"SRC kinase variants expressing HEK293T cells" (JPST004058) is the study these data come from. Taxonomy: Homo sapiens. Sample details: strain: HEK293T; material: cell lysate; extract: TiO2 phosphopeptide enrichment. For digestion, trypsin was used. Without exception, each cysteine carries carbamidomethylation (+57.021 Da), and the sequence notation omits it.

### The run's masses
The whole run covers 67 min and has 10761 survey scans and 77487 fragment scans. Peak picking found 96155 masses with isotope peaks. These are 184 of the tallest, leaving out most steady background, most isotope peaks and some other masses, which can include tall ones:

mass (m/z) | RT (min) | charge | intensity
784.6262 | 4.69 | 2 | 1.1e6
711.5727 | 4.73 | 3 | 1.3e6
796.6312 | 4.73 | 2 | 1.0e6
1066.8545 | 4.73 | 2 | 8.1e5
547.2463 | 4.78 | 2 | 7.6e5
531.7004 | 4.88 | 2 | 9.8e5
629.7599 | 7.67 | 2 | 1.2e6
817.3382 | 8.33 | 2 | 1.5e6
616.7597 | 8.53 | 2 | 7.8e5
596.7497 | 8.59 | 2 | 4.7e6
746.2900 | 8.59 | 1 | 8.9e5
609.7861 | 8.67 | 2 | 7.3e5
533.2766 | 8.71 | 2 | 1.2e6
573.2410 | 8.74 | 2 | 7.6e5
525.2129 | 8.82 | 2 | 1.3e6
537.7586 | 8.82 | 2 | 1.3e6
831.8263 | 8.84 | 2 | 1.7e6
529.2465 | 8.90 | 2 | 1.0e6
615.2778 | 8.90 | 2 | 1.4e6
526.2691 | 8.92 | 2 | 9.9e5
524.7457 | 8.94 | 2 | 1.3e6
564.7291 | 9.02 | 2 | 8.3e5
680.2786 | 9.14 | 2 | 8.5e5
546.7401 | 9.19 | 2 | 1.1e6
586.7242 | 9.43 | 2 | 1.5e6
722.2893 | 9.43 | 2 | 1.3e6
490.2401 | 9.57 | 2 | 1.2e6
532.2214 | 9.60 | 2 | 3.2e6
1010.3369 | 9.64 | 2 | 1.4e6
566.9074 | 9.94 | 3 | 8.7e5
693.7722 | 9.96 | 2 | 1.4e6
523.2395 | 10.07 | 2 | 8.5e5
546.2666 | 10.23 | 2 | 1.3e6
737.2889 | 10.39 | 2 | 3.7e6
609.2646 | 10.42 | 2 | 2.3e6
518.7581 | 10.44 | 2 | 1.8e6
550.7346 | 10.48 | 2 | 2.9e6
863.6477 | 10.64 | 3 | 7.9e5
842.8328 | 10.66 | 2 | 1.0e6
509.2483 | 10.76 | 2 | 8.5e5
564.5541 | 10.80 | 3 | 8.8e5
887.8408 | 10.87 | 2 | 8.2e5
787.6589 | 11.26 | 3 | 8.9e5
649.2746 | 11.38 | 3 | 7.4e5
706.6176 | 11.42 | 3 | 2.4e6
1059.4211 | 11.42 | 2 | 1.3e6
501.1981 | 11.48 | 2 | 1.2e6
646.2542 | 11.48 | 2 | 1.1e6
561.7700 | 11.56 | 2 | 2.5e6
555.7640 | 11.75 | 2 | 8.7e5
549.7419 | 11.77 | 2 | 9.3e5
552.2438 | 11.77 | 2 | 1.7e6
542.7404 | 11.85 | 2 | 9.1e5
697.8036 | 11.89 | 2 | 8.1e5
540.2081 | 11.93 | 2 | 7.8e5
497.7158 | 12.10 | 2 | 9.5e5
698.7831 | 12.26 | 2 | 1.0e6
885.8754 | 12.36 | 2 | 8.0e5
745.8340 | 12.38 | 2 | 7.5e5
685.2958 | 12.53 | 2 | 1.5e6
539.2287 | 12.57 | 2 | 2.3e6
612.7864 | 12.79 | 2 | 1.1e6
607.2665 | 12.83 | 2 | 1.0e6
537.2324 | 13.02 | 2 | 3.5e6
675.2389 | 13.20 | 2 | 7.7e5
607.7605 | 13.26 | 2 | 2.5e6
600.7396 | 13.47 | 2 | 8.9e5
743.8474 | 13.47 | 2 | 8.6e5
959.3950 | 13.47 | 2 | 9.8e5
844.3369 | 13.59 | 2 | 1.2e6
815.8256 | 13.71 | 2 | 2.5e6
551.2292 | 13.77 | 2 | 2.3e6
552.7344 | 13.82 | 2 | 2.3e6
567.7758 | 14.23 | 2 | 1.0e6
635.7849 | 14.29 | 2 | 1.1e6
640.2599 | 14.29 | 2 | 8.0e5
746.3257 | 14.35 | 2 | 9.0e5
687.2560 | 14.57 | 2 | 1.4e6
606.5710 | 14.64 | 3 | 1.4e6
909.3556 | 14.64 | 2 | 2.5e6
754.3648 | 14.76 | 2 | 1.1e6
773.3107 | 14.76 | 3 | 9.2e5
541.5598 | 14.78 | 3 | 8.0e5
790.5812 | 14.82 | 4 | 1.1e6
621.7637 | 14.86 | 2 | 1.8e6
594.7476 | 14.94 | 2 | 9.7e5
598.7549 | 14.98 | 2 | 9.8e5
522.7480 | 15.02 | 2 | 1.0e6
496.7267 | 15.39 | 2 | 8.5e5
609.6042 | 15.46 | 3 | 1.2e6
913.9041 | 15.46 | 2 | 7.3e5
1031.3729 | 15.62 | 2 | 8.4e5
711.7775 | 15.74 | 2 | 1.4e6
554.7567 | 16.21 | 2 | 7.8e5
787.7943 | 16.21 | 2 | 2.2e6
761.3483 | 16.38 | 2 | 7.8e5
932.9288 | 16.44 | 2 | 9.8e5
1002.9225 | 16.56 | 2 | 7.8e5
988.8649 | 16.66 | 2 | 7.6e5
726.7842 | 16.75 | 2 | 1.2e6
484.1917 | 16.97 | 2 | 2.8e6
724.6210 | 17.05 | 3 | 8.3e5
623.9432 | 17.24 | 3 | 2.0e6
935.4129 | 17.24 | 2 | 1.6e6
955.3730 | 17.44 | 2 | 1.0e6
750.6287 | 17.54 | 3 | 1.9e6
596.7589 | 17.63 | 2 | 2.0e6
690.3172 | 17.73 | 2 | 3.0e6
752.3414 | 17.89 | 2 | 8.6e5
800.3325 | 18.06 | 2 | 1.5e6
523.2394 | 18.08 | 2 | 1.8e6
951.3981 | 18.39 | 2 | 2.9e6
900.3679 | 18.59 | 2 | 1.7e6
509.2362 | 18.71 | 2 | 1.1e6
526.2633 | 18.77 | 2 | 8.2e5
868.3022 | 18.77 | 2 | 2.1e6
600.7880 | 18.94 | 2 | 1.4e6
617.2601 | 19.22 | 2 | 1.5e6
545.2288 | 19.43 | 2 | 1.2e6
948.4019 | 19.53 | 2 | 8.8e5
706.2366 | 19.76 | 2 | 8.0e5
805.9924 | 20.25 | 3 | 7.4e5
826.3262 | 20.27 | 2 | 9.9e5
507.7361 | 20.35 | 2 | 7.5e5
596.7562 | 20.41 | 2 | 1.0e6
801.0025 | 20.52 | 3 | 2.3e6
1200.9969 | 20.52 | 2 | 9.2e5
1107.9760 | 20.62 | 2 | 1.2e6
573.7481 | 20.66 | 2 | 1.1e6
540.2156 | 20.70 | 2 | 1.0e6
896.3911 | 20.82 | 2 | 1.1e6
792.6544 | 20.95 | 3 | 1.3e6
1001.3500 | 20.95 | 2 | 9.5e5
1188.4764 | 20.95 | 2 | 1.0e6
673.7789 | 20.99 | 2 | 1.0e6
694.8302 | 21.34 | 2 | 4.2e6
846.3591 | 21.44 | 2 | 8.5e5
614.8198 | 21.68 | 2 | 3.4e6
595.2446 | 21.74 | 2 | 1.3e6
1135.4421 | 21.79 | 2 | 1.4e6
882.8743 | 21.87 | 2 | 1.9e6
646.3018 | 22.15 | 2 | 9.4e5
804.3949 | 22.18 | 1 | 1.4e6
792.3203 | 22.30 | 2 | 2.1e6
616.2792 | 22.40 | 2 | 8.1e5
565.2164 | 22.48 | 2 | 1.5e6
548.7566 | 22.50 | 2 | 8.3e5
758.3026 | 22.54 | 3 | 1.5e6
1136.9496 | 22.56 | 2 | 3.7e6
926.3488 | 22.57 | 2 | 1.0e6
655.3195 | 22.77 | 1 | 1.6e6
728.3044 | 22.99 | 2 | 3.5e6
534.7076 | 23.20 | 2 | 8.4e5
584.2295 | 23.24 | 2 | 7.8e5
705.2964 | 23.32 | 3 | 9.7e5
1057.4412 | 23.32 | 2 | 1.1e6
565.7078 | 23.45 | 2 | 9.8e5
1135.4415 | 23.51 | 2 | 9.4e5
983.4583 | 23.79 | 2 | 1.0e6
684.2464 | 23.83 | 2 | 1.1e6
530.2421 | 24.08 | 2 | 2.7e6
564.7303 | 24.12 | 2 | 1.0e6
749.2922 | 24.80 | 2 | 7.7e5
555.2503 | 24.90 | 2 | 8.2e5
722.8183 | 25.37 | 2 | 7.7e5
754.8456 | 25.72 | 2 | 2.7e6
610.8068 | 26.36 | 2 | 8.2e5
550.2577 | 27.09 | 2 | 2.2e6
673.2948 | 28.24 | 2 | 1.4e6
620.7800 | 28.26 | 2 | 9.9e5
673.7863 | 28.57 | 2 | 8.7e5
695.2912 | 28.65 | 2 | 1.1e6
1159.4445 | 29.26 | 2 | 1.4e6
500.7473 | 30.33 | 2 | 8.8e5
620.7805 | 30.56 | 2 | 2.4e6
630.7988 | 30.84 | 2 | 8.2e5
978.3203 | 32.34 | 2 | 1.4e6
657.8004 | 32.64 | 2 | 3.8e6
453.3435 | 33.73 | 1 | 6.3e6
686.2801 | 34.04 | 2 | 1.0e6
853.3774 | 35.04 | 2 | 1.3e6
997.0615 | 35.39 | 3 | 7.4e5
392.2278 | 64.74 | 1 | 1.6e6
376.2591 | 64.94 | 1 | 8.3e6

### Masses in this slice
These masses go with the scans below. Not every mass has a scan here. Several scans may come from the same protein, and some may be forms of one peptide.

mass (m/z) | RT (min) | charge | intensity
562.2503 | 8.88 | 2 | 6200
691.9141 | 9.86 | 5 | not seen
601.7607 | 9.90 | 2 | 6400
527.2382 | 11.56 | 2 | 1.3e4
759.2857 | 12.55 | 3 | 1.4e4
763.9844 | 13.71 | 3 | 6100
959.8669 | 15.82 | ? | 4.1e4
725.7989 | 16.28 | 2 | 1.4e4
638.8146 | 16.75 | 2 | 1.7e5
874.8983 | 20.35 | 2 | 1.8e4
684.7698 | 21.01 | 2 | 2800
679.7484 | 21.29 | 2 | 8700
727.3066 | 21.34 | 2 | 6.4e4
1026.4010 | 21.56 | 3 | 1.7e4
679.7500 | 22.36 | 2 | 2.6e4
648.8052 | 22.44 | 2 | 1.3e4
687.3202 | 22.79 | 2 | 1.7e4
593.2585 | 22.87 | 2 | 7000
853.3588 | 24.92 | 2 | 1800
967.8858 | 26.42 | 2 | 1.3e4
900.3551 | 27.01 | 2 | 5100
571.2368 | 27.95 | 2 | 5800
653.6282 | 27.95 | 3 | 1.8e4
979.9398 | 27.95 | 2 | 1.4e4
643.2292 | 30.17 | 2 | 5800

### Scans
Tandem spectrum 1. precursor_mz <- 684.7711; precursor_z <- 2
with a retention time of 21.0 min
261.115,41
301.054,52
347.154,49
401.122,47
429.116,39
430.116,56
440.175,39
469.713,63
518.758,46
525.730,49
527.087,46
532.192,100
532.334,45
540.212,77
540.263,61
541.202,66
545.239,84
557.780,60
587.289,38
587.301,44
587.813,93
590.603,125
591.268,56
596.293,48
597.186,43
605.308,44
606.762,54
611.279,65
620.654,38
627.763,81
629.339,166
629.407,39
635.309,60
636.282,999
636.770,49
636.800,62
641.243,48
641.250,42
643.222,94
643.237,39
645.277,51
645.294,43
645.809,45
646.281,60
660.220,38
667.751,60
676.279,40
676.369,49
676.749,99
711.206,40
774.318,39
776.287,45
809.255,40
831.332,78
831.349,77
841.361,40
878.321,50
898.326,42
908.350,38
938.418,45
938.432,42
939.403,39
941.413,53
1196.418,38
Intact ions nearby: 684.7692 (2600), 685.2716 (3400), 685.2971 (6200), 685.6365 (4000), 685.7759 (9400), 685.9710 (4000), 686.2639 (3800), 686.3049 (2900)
Fragment assignments: none made
Matches: unknown

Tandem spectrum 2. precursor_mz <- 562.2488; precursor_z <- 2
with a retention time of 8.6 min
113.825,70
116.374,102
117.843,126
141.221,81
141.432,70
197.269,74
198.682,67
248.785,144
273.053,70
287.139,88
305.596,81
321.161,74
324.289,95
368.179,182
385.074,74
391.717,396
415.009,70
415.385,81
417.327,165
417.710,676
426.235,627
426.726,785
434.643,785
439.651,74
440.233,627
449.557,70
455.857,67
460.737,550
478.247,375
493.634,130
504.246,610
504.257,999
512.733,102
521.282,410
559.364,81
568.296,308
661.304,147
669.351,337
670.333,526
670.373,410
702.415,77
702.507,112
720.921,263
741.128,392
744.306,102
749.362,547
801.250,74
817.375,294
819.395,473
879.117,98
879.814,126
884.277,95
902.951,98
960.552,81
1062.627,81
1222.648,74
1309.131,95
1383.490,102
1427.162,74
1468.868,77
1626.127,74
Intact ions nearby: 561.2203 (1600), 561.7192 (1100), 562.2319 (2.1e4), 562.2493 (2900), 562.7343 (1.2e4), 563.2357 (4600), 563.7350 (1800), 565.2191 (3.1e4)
Fragment assignments: 391.72 is y6²⁺, 426.24 is y7-H3PO4²⁺, 440.23 is y3, 568.30 is y4, 669.35 is y5
Matches:
1) SSS[Phospho]LTQHQR [tentative]
2) S[Phospho]SSLTQHQR [doubtful]
3) SS[Phospho]SLTQHQR [doubtful]
Source protein: Zinc finger protein 805 (ZNF805, Q5CZA5) (or a close relative)

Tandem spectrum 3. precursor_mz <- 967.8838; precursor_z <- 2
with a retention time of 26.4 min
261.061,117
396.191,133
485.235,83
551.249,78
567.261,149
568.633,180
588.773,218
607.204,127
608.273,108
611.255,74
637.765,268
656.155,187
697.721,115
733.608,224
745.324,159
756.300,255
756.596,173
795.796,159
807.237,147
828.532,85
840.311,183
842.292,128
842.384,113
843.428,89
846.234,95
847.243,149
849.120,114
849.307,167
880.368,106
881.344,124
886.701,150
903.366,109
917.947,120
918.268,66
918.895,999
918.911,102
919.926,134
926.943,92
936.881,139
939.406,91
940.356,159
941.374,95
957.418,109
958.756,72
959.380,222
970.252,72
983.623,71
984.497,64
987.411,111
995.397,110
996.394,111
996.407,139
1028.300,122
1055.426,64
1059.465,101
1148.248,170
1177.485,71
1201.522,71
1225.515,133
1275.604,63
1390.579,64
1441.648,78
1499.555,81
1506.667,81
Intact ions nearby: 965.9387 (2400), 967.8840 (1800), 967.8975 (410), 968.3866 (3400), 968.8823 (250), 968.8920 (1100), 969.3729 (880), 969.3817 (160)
Fragment assignments: 485.24 is b6-H3PO4, 551.25 is y4, 608.27 is y5, 842.38 is b9-H3PO4, 880.37 is y8, 918.90 is prec-H3PO4²⁺, 940.36 is b9, 957.42 is b10-H3PO4, 959.38 is prec-NH3²⁺, 995.40 is y9, 996.39 is y9+i
Matches:
1) AGSIS[Phospho]SEEVDGSQGNMMR [tentative]
2) AGSISS[Phospho]EEVDGSQGNMMR [doubtful]
3) AGS[Phospho]ISSEEVDGSQGNMMR [doubtful]
Source protein: Biorientation of chromosomes in cell division protein 1-like 1 (BOD1L1, Q8NFC6)

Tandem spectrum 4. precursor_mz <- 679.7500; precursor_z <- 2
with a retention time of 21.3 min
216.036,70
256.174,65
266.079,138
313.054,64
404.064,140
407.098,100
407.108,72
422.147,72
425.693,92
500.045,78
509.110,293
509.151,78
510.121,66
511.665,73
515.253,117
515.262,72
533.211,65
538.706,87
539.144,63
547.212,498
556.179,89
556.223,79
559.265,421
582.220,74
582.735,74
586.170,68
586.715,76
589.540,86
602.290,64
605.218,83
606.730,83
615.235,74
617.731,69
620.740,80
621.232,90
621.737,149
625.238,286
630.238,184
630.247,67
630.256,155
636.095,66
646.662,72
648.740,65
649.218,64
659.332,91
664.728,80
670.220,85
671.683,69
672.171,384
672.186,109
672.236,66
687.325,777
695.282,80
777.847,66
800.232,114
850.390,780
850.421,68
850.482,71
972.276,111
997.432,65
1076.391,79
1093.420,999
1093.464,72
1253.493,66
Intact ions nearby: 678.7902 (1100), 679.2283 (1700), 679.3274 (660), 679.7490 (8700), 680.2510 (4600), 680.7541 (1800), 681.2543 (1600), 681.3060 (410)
Fragment assignments: 256.17 is b2, 266.08 is y2, 404.06 is int(Y[Phospho]C), 407.10 is int(YY[Phospho]), 425.69 is b7²⁺, 509.11 is y3, 538.71 is b8-NH3²⁺, 547.21 is b8²⁺, 559.27 is b5, 659.33 is a6, 672.17 is y4, 687.33 is b6, 800.23 is y5, 850.39 is b7, 1076.39 is b8-NH3, 1093.42 is b8
Matches:
1) RVDGMQYY[Phospho]CS [confident]
Source protein: Putative E3 ubiquitin-protein ligase UBR7 (UBR7, Q8N806)

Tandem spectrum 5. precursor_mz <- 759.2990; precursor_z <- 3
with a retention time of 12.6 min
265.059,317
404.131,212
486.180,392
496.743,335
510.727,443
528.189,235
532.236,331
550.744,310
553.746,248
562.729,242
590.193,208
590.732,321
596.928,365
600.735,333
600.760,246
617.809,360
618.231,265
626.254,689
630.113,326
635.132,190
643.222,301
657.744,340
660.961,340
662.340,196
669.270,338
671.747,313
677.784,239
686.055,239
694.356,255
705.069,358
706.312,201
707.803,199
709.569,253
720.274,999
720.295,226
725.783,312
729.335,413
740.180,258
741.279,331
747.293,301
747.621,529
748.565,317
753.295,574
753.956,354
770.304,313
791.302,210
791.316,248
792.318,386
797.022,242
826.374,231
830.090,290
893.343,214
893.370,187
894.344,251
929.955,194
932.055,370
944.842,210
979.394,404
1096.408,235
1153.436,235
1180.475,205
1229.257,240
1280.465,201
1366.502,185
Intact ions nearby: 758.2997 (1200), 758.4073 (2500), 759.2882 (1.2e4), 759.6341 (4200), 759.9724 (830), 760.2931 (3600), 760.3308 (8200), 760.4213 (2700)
Fragment assignments: 590.73 is y12²⁺, 626.25 is y13²⁺, 720.27 is y6, 747.29 is y16-NH3²⁺, 753.30 is prec-H2O³⁺, 770.30 is b16-NH3²⁺, 791.30 is y7, 826.37 is b8-H3PO4, 979.39 is y9, 1096.41 is b10, 1153.44 is b11, 1180.48 is y12, 1280.47 is b13-NH3, 1366.50 is b14-H2O
Matches:
1) EDKS[Phospho]PETGTAGGSSTASY[Phospho]SAGR [leaning]
2) EDKSPET[Phospho]GTAGGSSTASY[Phospho]SAGR [doubtful]
Source protein: Biorientation of chromosomes in cell division protein 1-like 1 (BOD1L1, Q8NFC6)

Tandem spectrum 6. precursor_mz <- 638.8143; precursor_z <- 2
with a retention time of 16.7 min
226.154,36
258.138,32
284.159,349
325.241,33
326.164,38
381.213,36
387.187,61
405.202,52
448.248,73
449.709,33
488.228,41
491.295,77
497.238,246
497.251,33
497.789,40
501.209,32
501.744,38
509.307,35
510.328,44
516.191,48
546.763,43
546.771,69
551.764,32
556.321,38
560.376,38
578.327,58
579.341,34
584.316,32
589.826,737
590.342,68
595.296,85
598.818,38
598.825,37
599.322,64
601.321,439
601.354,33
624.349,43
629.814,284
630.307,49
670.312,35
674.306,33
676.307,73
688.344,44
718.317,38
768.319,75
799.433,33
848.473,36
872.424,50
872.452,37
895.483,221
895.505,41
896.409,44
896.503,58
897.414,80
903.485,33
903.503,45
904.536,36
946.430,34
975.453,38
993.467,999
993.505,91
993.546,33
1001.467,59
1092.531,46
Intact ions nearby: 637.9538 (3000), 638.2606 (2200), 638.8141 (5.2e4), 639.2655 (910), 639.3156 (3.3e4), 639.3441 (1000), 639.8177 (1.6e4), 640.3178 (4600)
Fragment assignments: 226.15 is int(PK), 284.16 is b3, 381.21 is b4, 387.19 is b7²⁺, 405.20 is y3, 448.25 is y8-H3PO4²⁺, 488.23 is y8-H2O²⁺, 491.30 is b5-H2O, 497.24 is y8²⁺, 497.79 is y9-H3PO4²⁺, 509.31 is b5, 546.77 is y9²⁺, 578.33 is b6-H3PO4, 589.83 is prec-H3PO4²⁺, 595.30 is y10²⁺, 601.32 is y5, 629.81 is prec-H2O²⁺, 630.31 is prec-NH3²⁺, 676.31 is b6, 718.32 is int(PKS[Phospho]PVE), 768.32 is y6, 872.42 is b8, 895.48 is y8-H3PO4, 896.41 is y7, 903.49 is b9-H3PO4, 975.45 is y8-H2O, 993.47 is y8, 1001.47 is b9, 1092.53 is y9
Matches:
1) SPVPKS[Phospho]PVEEK [confident]
Source protein: Neurofilament medium polypeptide (NEFM, P07197)

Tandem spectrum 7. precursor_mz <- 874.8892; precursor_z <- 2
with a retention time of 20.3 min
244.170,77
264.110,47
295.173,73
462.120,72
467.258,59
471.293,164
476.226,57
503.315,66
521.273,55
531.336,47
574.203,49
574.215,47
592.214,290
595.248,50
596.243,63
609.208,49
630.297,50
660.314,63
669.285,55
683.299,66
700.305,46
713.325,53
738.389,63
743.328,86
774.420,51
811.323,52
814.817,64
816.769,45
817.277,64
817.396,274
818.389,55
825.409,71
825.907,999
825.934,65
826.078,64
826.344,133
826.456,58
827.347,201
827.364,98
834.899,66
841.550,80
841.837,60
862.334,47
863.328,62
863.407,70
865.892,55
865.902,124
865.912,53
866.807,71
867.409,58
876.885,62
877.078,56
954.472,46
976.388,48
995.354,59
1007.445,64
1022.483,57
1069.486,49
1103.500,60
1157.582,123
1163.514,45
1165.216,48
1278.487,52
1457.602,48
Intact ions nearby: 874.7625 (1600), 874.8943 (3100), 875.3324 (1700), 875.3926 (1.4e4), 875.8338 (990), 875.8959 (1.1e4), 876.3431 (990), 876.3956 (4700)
Fragment assignments: 471.29 is y4, 574.20 is b5-H2O, 592.21 is b5, 825.91 is prec-H3PO4²⁺, 865.89 is prec-H2O²⁺, 976.39 is b9, 1157.58 is y11
Matches:
1) S[Phospho]SHSLPSEASSQPQVK [doubtful]
2) SSHS[Phospho]LPSEASSQPQVK [doubtful]
3) SS[Phospho]HSLPSEASSQPQVK [doubtful]
Source protein: Synaptojanin-1 (SYNJ1, O43426), if the peptide is right

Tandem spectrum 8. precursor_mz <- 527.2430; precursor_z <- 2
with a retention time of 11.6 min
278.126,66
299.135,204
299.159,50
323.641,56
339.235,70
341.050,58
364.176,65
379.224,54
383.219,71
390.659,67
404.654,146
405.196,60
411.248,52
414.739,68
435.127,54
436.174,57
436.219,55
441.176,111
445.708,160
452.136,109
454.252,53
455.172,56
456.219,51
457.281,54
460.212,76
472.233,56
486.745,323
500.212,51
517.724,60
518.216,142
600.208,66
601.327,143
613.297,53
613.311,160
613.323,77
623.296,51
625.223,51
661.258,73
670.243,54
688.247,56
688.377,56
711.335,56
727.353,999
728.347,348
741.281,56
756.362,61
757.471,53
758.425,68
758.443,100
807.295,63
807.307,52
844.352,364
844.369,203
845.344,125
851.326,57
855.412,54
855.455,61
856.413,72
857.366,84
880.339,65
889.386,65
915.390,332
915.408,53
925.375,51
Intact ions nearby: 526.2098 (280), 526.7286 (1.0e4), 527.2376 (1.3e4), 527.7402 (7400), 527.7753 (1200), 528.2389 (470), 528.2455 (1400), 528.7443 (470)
Fragment assignments: 299.14 is a2, 364.18 is y6²⁺, 411.25 is y3, 441.18 is b3, 445.71 is y7²⁺, 613.31 is y5, 625.22 is b5-H2O, 727.35 is y6
Matches:
1) YYNSDVHR [confident]
Source protein: Spermidine synthase (SRM, P19623)

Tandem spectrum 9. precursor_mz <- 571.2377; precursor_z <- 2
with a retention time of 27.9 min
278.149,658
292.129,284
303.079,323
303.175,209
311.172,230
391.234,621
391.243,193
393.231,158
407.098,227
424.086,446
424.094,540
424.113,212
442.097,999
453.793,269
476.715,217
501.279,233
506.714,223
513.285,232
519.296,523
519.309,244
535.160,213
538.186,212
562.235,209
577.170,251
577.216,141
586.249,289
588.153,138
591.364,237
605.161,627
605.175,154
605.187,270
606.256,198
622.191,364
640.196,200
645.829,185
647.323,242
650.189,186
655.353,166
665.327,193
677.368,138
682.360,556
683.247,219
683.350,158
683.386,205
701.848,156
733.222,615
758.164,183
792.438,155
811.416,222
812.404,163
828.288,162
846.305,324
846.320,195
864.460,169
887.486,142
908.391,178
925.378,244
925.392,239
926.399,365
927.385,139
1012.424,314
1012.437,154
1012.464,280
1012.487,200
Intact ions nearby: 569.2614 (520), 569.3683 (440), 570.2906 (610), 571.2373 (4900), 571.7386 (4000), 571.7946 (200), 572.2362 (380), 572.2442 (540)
Fragment assignments: 278.15 is y2, 391.23 is y3, 442.10 is b3-H2O, 506.71 is y7²⁺, 519.30 is y4, 535.16 is int(Y[Phospho]YQ), 562.24 is prec-H2O²⁺, 605.16 is b4-H2O, 622.19 is int(SY[Phospho]YQ), 665.33 is y5-NH3, 682.36 is y5, 733.22 is b5-H2O, 846.31 is b6-H2O, 925.39 is y6, 1012.42 is y7
Matches:
1) ESY[Phospho]YQLMK [confident]
Source protein: Spermidine synthase (SRM, P19623)

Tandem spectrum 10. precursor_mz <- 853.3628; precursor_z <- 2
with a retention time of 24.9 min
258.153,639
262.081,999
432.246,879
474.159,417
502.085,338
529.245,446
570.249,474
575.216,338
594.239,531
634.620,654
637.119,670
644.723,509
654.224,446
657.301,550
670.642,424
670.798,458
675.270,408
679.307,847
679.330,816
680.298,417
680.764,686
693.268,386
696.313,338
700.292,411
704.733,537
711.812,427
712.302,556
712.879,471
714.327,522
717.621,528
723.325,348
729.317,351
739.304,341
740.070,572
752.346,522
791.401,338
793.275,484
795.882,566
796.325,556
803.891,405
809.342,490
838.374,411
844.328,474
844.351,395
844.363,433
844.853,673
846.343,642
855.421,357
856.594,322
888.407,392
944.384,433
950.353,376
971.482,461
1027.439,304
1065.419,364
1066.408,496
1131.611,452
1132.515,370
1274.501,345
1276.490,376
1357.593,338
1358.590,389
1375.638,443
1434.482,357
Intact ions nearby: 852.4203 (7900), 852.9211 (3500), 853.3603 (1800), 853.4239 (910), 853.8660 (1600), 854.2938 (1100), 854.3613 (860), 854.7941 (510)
Fragment assignments: 262.08 is b2, 432.25 is y4, 575.22 is b5, 670.80 is y11-NH3²⁺, 675.27 is y5, 679.31 is y11²⁺, 844.35 is prec-H2O²⁺, 844.85 is prec-NH3²⁺, 1027.44 is y8-NH3, 1274.50 is b10, 1357.59 is y11, 1358.59 is y11+i
Matches:
1) TCSPESQQIY[Phospho]GDIK [fairly confident]
Source protein: FLYWCH-type zinc finger-containing protein 1 (FLYWCH1, Q4VC44)

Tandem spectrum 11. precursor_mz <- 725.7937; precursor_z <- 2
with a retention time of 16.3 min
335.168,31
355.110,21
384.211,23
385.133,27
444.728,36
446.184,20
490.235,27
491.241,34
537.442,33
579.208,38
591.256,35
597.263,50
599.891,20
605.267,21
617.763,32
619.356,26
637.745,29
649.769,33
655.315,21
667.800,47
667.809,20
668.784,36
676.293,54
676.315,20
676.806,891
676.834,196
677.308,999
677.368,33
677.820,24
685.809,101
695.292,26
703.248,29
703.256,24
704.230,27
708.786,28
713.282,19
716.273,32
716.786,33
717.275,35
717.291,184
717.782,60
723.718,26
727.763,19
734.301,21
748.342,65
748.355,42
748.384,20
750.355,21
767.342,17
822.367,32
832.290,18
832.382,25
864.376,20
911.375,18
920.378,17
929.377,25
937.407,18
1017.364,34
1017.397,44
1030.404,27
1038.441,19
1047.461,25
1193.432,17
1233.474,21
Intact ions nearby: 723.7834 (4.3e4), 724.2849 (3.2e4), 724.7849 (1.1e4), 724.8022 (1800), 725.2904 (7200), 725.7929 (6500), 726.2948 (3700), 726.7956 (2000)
Fragment assignments: 490.24 is b4-H3PO4, 605.27 is b5-H3PO4, 676.81 is prec-H3PO4²⁺, 677.31 is prec-H3PO4²⁺+i, 703.25 is b5, 716.79 is prec-H2O²⁺, 717.28 is prec-NH3²⁺, 717.78 is prec-NH3²⁺+i, 748.34 is y6, 832.29 is b6, 1017.36 is b8, 1047.46 is b9-H3PO4, 1193.43 is y9
Matches:
1) RTYS[Phospho]DEANQMR [fairly confident]
Source protein: Rab11 family-interacting protein 5 (RAB11FIP5, Q9BXF6)

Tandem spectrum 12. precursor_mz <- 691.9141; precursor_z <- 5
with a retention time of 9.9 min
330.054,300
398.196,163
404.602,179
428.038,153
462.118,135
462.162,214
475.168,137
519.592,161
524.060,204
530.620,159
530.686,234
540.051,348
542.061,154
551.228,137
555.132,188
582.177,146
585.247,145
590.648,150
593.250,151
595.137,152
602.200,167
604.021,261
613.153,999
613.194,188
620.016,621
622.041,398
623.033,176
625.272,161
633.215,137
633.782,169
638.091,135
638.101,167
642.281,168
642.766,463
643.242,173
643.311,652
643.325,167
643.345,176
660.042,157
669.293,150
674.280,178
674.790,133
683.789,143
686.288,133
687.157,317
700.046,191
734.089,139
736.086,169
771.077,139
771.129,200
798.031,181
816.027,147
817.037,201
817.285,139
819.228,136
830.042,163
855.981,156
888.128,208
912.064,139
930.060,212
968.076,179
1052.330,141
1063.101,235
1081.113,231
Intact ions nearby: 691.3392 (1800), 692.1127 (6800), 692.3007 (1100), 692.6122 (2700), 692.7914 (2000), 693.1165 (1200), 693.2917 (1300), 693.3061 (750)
Fragment assignments: none made
Matches: not identified

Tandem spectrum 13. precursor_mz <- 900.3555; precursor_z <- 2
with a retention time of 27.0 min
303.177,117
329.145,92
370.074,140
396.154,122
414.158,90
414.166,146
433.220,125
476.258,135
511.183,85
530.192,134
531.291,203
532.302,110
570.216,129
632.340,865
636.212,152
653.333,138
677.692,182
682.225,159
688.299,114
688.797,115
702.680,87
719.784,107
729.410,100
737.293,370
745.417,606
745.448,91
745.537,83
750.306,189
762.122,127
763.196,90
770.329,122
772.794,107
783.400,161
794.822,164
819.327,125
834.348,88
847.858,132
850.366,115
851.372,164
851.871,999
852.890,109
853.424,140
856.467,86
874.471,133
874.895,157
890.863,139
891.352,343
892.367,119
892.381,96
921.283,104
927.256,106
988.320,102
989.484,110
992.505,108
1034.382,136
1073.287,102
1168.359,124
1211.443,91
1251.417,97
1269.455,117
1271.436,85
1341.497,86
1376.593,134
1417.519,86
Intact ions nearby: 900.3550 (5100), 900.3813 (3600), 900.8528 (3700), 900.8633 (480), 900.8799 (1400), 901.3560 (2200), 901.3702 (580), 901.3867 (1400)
Fragment assignments: 303.18 is y2, 396.15 is b3-H2O, 414.17 is b3, 511.18 is b4-H2O, 531.29 is y4, 632.34 is y5, 688.30 is y12-H3PO4²⁺, 688.80 is y12-H3PO4²⁺+i, 737.29 is y12²⁺, 745.42 is y6, 851.37 is prec-H3PO4²⁺, 856.47 is y7-H2O, 874.47 is y7, 891.35 is prec-H2O²⁺, 989.48 is y8, 1168.36 is b9, 1251.42 is b10-H2O
Matches:
1) YYSDS[Phospho]DDELTVEQR [leaning]
2) YYS[Phospho]DSDDELTVEQR [doubtful]
Source protein: Biorientation of chromosomes in cell division protein 1-like 1 (BOD1L1, Q8NFC6)

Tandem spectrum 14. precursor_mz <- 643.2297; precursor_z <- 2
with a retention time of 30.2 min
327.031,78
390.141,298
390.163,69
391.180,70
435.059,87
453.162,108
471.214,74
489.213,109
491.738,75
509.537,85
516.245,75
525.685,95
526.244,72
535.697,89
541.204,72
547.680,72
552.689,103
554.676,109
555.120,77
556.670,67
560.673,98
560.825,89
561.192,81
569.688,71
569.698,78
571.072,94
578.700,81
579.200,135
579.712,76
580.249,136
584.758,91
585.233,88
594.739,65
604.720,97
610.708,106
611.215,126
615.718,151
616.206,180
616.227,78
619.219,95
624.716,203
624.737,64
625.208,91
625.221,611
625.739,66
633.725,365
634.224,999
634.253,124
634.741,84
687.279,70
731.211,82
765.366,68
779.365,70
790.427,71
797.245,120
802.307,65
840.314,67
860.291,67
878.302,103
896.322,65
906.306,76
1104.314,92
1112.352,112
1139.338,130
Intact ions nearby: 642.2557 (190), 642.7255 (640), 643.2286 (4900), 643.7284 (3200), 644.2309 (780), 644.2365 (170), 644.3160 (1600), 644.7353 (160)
Fragment assignments: none made
Matches: unidentified

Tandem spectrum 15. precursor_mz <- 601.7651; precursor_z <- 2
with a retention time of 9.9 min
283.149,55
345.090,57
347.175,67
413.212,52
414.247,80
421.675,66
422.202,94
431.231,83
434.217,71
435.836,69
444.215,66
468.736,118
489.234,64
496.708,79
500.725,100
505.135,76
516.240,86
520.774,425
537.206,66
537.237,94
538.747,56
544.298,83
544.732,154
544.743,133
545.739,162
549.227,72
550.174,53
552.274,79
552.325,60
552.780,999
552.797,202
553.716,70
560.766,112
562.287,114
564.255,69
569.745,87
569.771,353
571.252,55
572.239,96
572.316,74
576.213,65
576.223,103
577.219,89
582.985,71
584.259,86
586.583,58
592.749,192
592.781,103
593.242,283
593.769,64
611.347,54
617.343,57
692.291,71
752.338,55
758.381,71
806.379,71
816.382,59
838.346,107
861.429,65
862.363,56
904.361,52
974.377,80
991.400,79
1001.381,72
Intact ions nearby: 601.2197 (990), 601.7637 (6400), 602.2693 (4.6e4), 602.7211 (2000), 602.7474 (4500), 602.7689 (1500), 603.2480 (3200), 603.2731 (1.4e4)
Fragment assignments: 283.15 is b3-H2O, 347.18 is y3-H2O, 414.25 is b4, 552.78 is prec-H3PO4²⁺, 592.75 is prec-H2O²⁺, 593.24 is prec-NH3²⁺, 838.35 is b7
Matches:
1) RGSLS[Phospho]QEM[Oxidation]AK [tentative]
2) RGS[Phospho]LSQEM[Oxidation]AK [doubtful]
Source protein: Biorientation of chromosomes in cell division protein 1-like 1 (BOD1L1, Q8NFC6), if the peptide is right

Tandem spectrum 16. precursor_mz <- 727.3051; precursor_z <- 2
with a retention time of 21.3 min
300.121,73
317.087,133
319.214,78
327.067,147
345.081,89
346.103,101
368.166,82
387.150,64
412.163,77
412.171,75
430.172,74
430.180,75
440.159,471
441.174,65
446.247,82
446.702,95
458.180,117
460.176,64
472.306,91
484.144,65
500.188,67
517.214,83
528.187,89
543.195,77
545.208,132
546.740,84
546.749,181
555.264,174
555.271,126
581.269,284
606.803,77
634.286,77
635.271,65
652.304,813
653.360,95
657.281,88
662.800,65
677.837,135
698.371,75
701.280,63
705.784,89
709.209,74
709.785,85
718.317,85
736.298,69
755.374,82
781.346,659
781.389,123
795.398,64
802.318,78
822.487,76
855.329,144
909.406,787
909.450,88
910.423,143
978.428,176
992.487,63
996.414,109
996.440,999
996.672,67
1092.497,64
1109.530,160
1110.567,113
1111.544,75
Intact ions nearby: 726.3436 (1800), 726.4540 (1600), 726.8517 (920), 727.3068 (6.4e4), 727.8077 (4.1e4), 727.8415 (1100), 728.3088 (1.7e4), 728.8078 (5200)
Fragment assignments: 317.09 is a2, 345.08 is b2, 430.17 is a3, 440.16 is b3-H2O, 545.21 is b4, 546.75 is y9-NH3²⁺, 555.26 is y9²⁺, 581.27 is y4, 634.29 is y5-H2O, 635.27 is y5-NH3, 652.30 is y5, 781.35 is y6, 855.33 is b7-H2O, 909.41 is y7, 978.43 is y8-H2O, 996.44 is y8, 1092.50 is y9-NH3, 1109.53 is y9
Matches:
1) Y[Phospho]TISQEAYDQR [confident]
Source protein: Tubulin-folding cofactor B (TBCB, Q99426)

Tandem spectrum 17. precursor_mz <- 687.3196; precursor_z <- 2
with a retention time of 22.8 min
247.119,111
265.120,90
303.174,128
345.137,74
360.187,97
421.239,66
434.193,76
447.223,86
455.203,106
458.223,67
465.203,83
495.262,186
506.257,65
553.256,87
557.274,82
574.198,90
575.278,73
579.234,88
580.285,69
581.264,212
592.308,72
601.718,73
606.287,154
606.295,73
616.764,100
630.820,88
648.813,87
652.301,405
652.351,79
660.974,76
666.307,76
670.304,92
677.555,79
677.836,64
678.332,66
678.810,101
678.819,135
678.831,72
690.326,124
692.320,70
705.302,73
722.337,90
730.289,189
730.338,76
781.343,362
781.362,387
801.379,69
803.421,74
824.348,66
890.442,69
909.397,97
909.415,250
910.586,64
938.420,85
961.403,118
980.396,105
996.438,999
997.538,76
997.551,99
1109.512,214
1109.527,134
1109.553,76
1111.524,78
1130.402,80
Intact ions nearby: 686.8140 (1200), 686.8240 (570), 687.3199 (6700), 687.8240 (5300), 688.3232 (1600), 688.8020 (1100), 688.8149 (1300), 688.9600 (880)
Relative to scan 16, the neutral mass is about 79.97 Da lighter. Shared peaks include that scan's y4, y5, y6, y7, y8 and y9.
Fragment assignments: 265.12 is b2, 303.17 is y2, 345.14 is int(SQE), 360.19 is b3-H2O, 447.22 is b4-H2O, 455.20 is y7²⁺, 458.22 is int(ISQE), 575.28 is b5-H2O, 581.26 is y4, 652.30 is y5, 678.81 is prec-NH3²⁺, 705.30 is b6-NH3, 722.34 is b6, 781.34 is y6, 909.40 is y7, 938.42 is b8-H2O, 996.44 is y8, 1109.53 is y9
Matches:
1) YTISQEAYDQR [confident]
Source protein: Tubulin-folding cofactor B (TBCB, Q99426)

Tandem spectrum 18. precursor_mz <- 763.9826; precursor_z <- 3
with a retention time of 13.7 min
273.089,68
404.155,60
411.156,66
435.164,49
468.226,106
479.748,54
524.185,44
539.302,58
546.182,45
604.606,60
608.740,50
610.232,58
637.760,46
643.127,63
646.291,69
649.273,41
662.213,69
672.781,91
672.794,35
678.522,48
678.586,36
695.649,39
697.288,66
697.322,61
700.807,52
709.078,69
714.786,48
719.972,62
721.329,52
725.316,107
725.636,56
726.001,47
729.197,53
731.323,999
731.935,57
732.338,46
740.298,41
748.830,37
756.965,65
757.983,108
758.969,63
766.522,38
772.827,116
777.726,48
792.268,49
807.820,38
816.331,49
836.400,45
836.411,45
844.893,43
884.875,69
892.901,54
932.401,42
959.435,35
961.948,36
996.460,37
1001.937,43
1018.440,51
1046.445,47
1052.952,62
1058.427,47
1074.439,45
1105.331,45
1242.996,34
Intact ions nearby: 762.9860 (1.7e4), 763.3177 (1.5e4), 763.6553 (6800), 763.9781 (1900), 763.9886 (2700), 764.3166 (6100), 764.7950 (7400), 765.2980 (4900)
Fragment assignments: 468.23 is y8²⁺, 539.30 is y4, 608.74 is y11²⁺, 672.78 is y13²⁺, 725.64 is y21³⁺, 731.32 is prec-H3PO4³⁺, 757.98 is prec-H2O³⁺, 772.83 is y15²⁺, 884.88 is y17²⁺, 1046.45 is a11, 1058.43 is b21²⁺, 1074.44 is b11
Matches:
1) DSSTMSHTVAGGGS[Phospho]GDHSHQVR [tentative]
2) DSSTMSHTVAGGGSGDHS[Phospho]HQVR [doubtful]
Source protein: Protein kinase C iota type (PRKCI, P41743)

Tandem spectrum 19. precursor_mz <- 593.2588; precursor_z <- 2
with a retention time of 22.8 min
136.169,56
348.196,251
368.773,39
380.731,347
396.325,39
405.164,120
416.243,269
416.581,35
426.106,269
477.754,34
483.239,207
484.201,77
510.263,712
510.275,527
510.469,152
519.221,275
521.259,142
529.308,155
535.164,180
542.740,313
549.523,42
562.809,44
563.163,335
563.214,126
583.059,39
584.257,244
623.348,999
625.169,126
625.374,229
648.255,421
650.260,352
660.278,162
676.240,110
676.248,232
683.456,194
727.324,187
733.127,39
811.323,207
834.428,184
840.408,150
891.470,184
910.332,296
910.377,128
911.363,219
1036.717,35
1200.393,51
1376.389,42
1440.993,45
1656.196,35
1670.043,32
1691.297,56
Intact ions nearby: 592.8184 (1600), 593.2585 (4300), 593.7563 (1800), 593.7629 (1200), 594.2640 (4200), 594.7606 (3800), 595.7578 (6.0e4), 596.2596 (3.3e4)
Fragment assignments: 426.11 is b3, 510.26 is y4, 535.16 is a4, 563.16 is b4, 584.26 is prec-H2O²⁺, 623.35 is y5, 648.26 is a5, 676.25 is b5, 910.33 is b7
Matches:
1) [Gln->pyro-Glu]-QY[Phospho]AHIYATR [confident]
Source protein: DNA polymerase delta subunit 2 (POLD2, P49005)

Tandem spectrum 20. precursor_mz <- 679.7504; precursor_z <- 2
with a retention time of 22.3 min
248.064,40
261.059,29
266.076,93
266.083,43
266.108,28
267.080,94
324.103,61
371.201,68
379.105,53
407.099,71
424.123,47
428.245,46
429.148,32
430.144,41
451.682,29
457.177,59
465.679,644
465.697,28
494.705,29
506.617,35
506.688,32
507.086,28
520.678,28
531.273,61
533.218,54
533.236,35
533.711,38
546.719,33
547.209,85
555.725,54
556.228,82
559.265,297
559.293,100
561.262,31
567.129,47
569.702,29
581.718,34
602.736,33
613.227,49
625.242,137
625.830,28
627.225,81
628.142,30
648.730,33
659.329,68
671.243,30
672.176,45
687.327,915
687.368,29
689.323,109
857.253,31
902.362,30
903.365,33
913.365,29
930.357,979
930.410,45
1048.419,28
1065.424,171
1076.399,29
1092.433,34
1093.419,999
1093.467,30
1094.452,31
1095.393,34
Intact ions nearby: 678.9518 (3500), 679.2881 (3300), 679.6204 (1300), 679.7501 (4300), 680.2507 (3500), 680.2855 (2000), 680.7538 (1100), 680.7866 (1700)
The same precursor as scan 4. A modification may sit on another residue here, which would move the fragments between the two sites. The peaks in common include scan 4's b5, b6, b8, b8²⁺, y2 and y4.
Fragment assignments: 266.08 is y2, 324.10 is int(YC), 371.20 is b3, 379.11 is int(Y[Phospho]Y-CO), 407.10 is int(Y[Phospho]Y), 429.15 is y3, 465.68 is b7²⁺, 531.27 is a5, 547.21 is b8²⁺, 559.27 is b5, 567.13 is int(Y[Phospho]YC), 627.23 is b9²⁺, 659.33 is a6, 671.24 is prec-NH3²⁺, 672.18 is y4, 687.33 is b6, 902.36 is a7, 903.37 is a7+i, 930.36 is b7, 1065.42 is a8, 1076.40 is b8-NH3, 1093.42 is b8
Matches:
1) RVDGMQY[Phospho]YCS [confident]
Source protein: Putative E3 ubiquitin-protein ligase UBR7 (UBR7, Q8N806)

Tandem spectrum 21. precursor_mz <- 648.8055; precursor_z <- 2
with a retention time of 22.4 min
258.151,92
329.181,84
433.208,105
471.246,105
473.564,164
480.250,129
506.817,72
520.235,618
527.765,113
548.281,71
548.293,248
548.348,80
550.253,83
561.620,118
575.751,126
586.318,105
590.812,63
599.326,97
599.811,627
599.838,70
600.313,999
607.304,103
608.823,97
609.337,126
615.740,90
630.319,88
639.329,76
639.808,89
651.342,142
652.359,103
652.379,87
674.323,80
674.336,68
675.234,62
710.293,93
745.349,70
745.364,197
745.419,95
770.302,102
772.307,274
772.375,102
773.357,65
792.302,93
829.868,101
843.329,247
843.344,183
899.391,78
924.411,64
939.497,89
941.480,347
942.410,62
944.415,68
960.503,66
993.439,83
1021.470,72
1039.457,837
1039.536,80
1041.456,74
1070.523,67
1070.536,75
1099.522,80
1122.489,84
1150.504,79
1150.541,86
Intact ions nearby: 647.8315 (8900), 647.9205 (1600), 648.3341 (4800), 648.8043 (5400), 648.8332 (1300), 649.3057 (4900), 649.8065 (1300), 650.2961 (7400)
Fragment assignments: 471.25 is y9-H3PO4²⁺, 520.24 is y9²⁺, 548.28 is y4, 575.75 is y10-H2O²⁺, 599.81 is prec-H3PO4²⁺, 639.81 is prec-H2O²⁺, 651.34 is b7-H3PO4, 674.32 is y6-H3PO4, 745.36 is y7-H3PO4, 772.31 is y6, 843.34 is y7, 924.41 is y8-H2O, 941.48 is y9-H3PO4, 942.41 is y8, 993.44 is b9, 1021.47 is y9-H2O, 1039.46 is y9, 1070.52 is y10-H3PO4, 1122.49 is b10, 1150.50 is y10-H2O
Matches:
1) KEPVAGS[Phospho]PFER [confident]
Source protein: Hypermethylated in cancer 2 protein (HIC2, Q96JB3)

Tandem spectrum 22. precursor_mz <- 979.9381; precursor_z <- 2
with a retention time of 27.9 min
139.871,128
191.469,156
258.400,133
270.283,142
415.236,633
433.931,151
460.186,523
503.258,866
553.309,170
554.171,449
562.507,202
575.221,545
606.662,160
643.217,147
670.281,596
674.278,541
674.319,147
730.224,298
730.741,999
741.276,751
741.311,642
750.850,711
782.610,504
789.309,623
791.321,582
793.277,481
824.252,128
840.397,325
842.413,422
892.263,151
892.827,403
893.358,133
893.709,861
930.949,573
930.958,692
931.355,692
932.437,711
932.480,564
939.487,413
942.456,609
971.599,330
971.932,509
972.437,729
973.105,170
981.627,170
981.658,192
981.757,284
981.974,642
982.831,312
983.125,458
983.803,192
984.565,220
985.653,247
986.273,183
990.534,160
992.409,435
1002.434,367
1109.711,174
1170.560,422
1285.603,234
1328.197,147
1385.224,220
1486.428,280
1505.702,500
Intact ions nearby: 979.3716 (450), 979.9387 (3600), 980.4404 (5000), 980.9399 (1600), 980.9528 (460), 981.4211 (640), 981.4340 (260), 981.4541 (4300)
Fragment assignments: 460.19 is b4, 575.22 is b5, 674.28 is b6, 789.31 is b7, 842.41 is y14²⁺, 930.95 is prec-H3PO4²⁺, 1170.56 is y9, 1285.60 is y10
Matches:
1) DCLADVDTKPAY[Phospho]QNLR [fairly confident]
Source protein: Biorientation of chromosomes in cell division protein 1-like 1 (BOD1L1, Q8NFC6) (or a close relative)

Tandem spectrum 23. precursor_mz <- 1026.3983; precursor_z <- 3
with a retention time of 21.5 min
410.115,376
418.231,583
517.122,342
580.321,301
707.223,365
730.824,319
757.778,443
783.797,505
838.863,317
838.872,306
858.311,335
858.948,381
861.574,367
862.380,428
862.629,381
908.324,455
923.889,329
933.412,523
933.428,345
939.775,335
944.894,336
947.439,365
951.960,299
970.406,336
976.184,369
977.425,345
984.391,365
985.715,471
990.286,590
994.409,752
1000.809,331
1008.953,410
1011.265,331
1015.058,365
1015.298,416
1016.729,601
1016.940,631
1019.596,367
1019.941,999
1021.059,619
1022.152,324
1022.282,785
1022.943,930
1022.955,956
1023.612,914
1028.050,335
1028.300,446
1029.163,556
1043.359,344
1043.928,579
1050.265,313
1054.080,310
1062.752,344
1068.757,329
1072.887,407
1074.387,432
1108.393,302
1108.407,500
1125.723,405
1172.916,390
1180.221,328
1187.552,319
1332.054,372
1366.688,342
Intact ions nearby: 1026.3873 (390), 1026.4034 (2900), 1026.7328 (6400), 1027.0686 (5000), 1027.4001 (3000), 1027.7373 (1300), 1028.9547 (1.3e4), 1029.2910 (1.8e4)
Fragment assignments: 418.23 is y4, 862.38 is y8, 908.32 is b16²⁺, 933.41 is y9, 1072.89 is b19²⁺, 1108.41 is b20²⁺, 1172.92 is b21²⁺
Matches:
1) EGSS[Phospho]EKEEGEQEEGETEAEAEGEEAEAK [doubtful]
2) EGS[Phospho]SEKEEGEQEEGETEAEAEGEEAEAK [doubtful]
Source protein: Neurofilament medium polypeptide (NEFM, P07197), if the peptide is right

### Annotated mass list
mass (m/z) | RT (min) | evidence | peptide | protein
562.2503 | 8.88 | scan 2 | SSS[Phospho]LTQHQR (site uncertain) | ZNF805 (or a close relative)
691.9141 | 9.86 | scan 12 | unlabelled | -
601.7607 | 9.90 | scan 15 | RGSLS[Phospho]QEM[Oxidation]AK (only a guess) | BOD1L1, if the peptide is right
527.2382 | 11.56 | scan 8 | YYNSDVHR | SRM
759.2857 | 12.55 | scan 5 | EDKS[Phospho]PETGTAGGSSTASY[Phospho]SAGR (site uncertain) | BOD1L1
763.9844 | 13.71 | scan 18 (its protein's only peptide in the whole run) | DSSTMSHTVAGGGS[Phospho]GDHSHQVR (site uncertain) | PRKCI (rests on one peptide)
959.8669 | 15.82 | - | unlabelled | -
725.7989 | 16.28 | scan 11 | RTYS[Phospho]DEANQMR | RAB11FIP5
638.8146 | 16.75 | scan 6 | SPVPKS[Phospho]PVEEK | NEFM
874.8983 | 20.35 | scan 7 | S[Phospho]SHSLPSEASSQPQVK (only a guess) | SYNJ1, if the peptide is right
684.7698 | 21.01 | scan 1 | unlabelled | -
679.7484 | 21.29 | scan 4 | RVDGMQYY[Phospho]CS | UBR7
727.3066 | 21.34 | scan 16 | Y[Phospho]TISQEAYDQR | TBCB
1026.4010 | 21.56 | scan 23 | EGSS[Phospho]EKEEGEQEEGETEAEAEGEEAEAK (only a guess) | NEFM, if the peptide is right
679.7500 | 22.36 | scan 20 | RVDGMQY[Phospho]YCS | UBR7
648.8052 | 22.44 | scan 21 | KEPVAGS[Phospho]PFER | HIC2
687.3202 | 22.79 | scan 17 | YTISQEAYDQR | TBCB
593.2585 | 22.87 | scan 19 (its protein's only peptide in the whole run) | [Gln->pyro-Glu]-QY[Phospho]AHIYATR | POLD2 (rests on one peptide)
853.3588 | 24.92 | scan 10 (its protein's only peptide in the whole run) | TCSPESQQIY[Phospho]GDIK | FLYWCH1 (rests on one peptide)
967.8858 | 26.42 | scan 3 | AGSIS[Phospho]SEEVDGSQGNMMR (site uncertain) | BOD1L1
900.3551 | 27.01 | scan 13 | YYSDS[Phospho]DDELTVEQR (site uncertain) | BOD1L1
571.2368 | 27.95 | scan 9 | ESY[Phospho]YQLMK | SRM
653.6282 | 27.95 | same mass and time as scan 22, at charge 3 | DCLADVDTKPAY[Phospho]QNLR | BOD1L1 (or a close relative)
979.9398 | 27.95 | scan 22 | DCLADVDTKPAY[Phospho]QNLR | BOD1L1 (or a close relative)
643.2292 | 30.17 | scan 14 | unlabelled | -

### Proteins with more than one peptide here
- Scans 3, 5, 13 and 22: 4 peptides of Biorientation of chromosomes in cell division protein 1-like 1 (BOD1L1, Q8NFC6). These scans cover residues 73-88, 480-493, 1699-1716 and 2472-2493 of its 3051 residues. 1 of the peptides could also come from a close relative. Scan 15 may belong here too.
- Scans 8 and 9: 2 peptides of Spermidine synthase (SRM, P19623). These scans cover residues 187-194 and 278-285 of its 302 residues.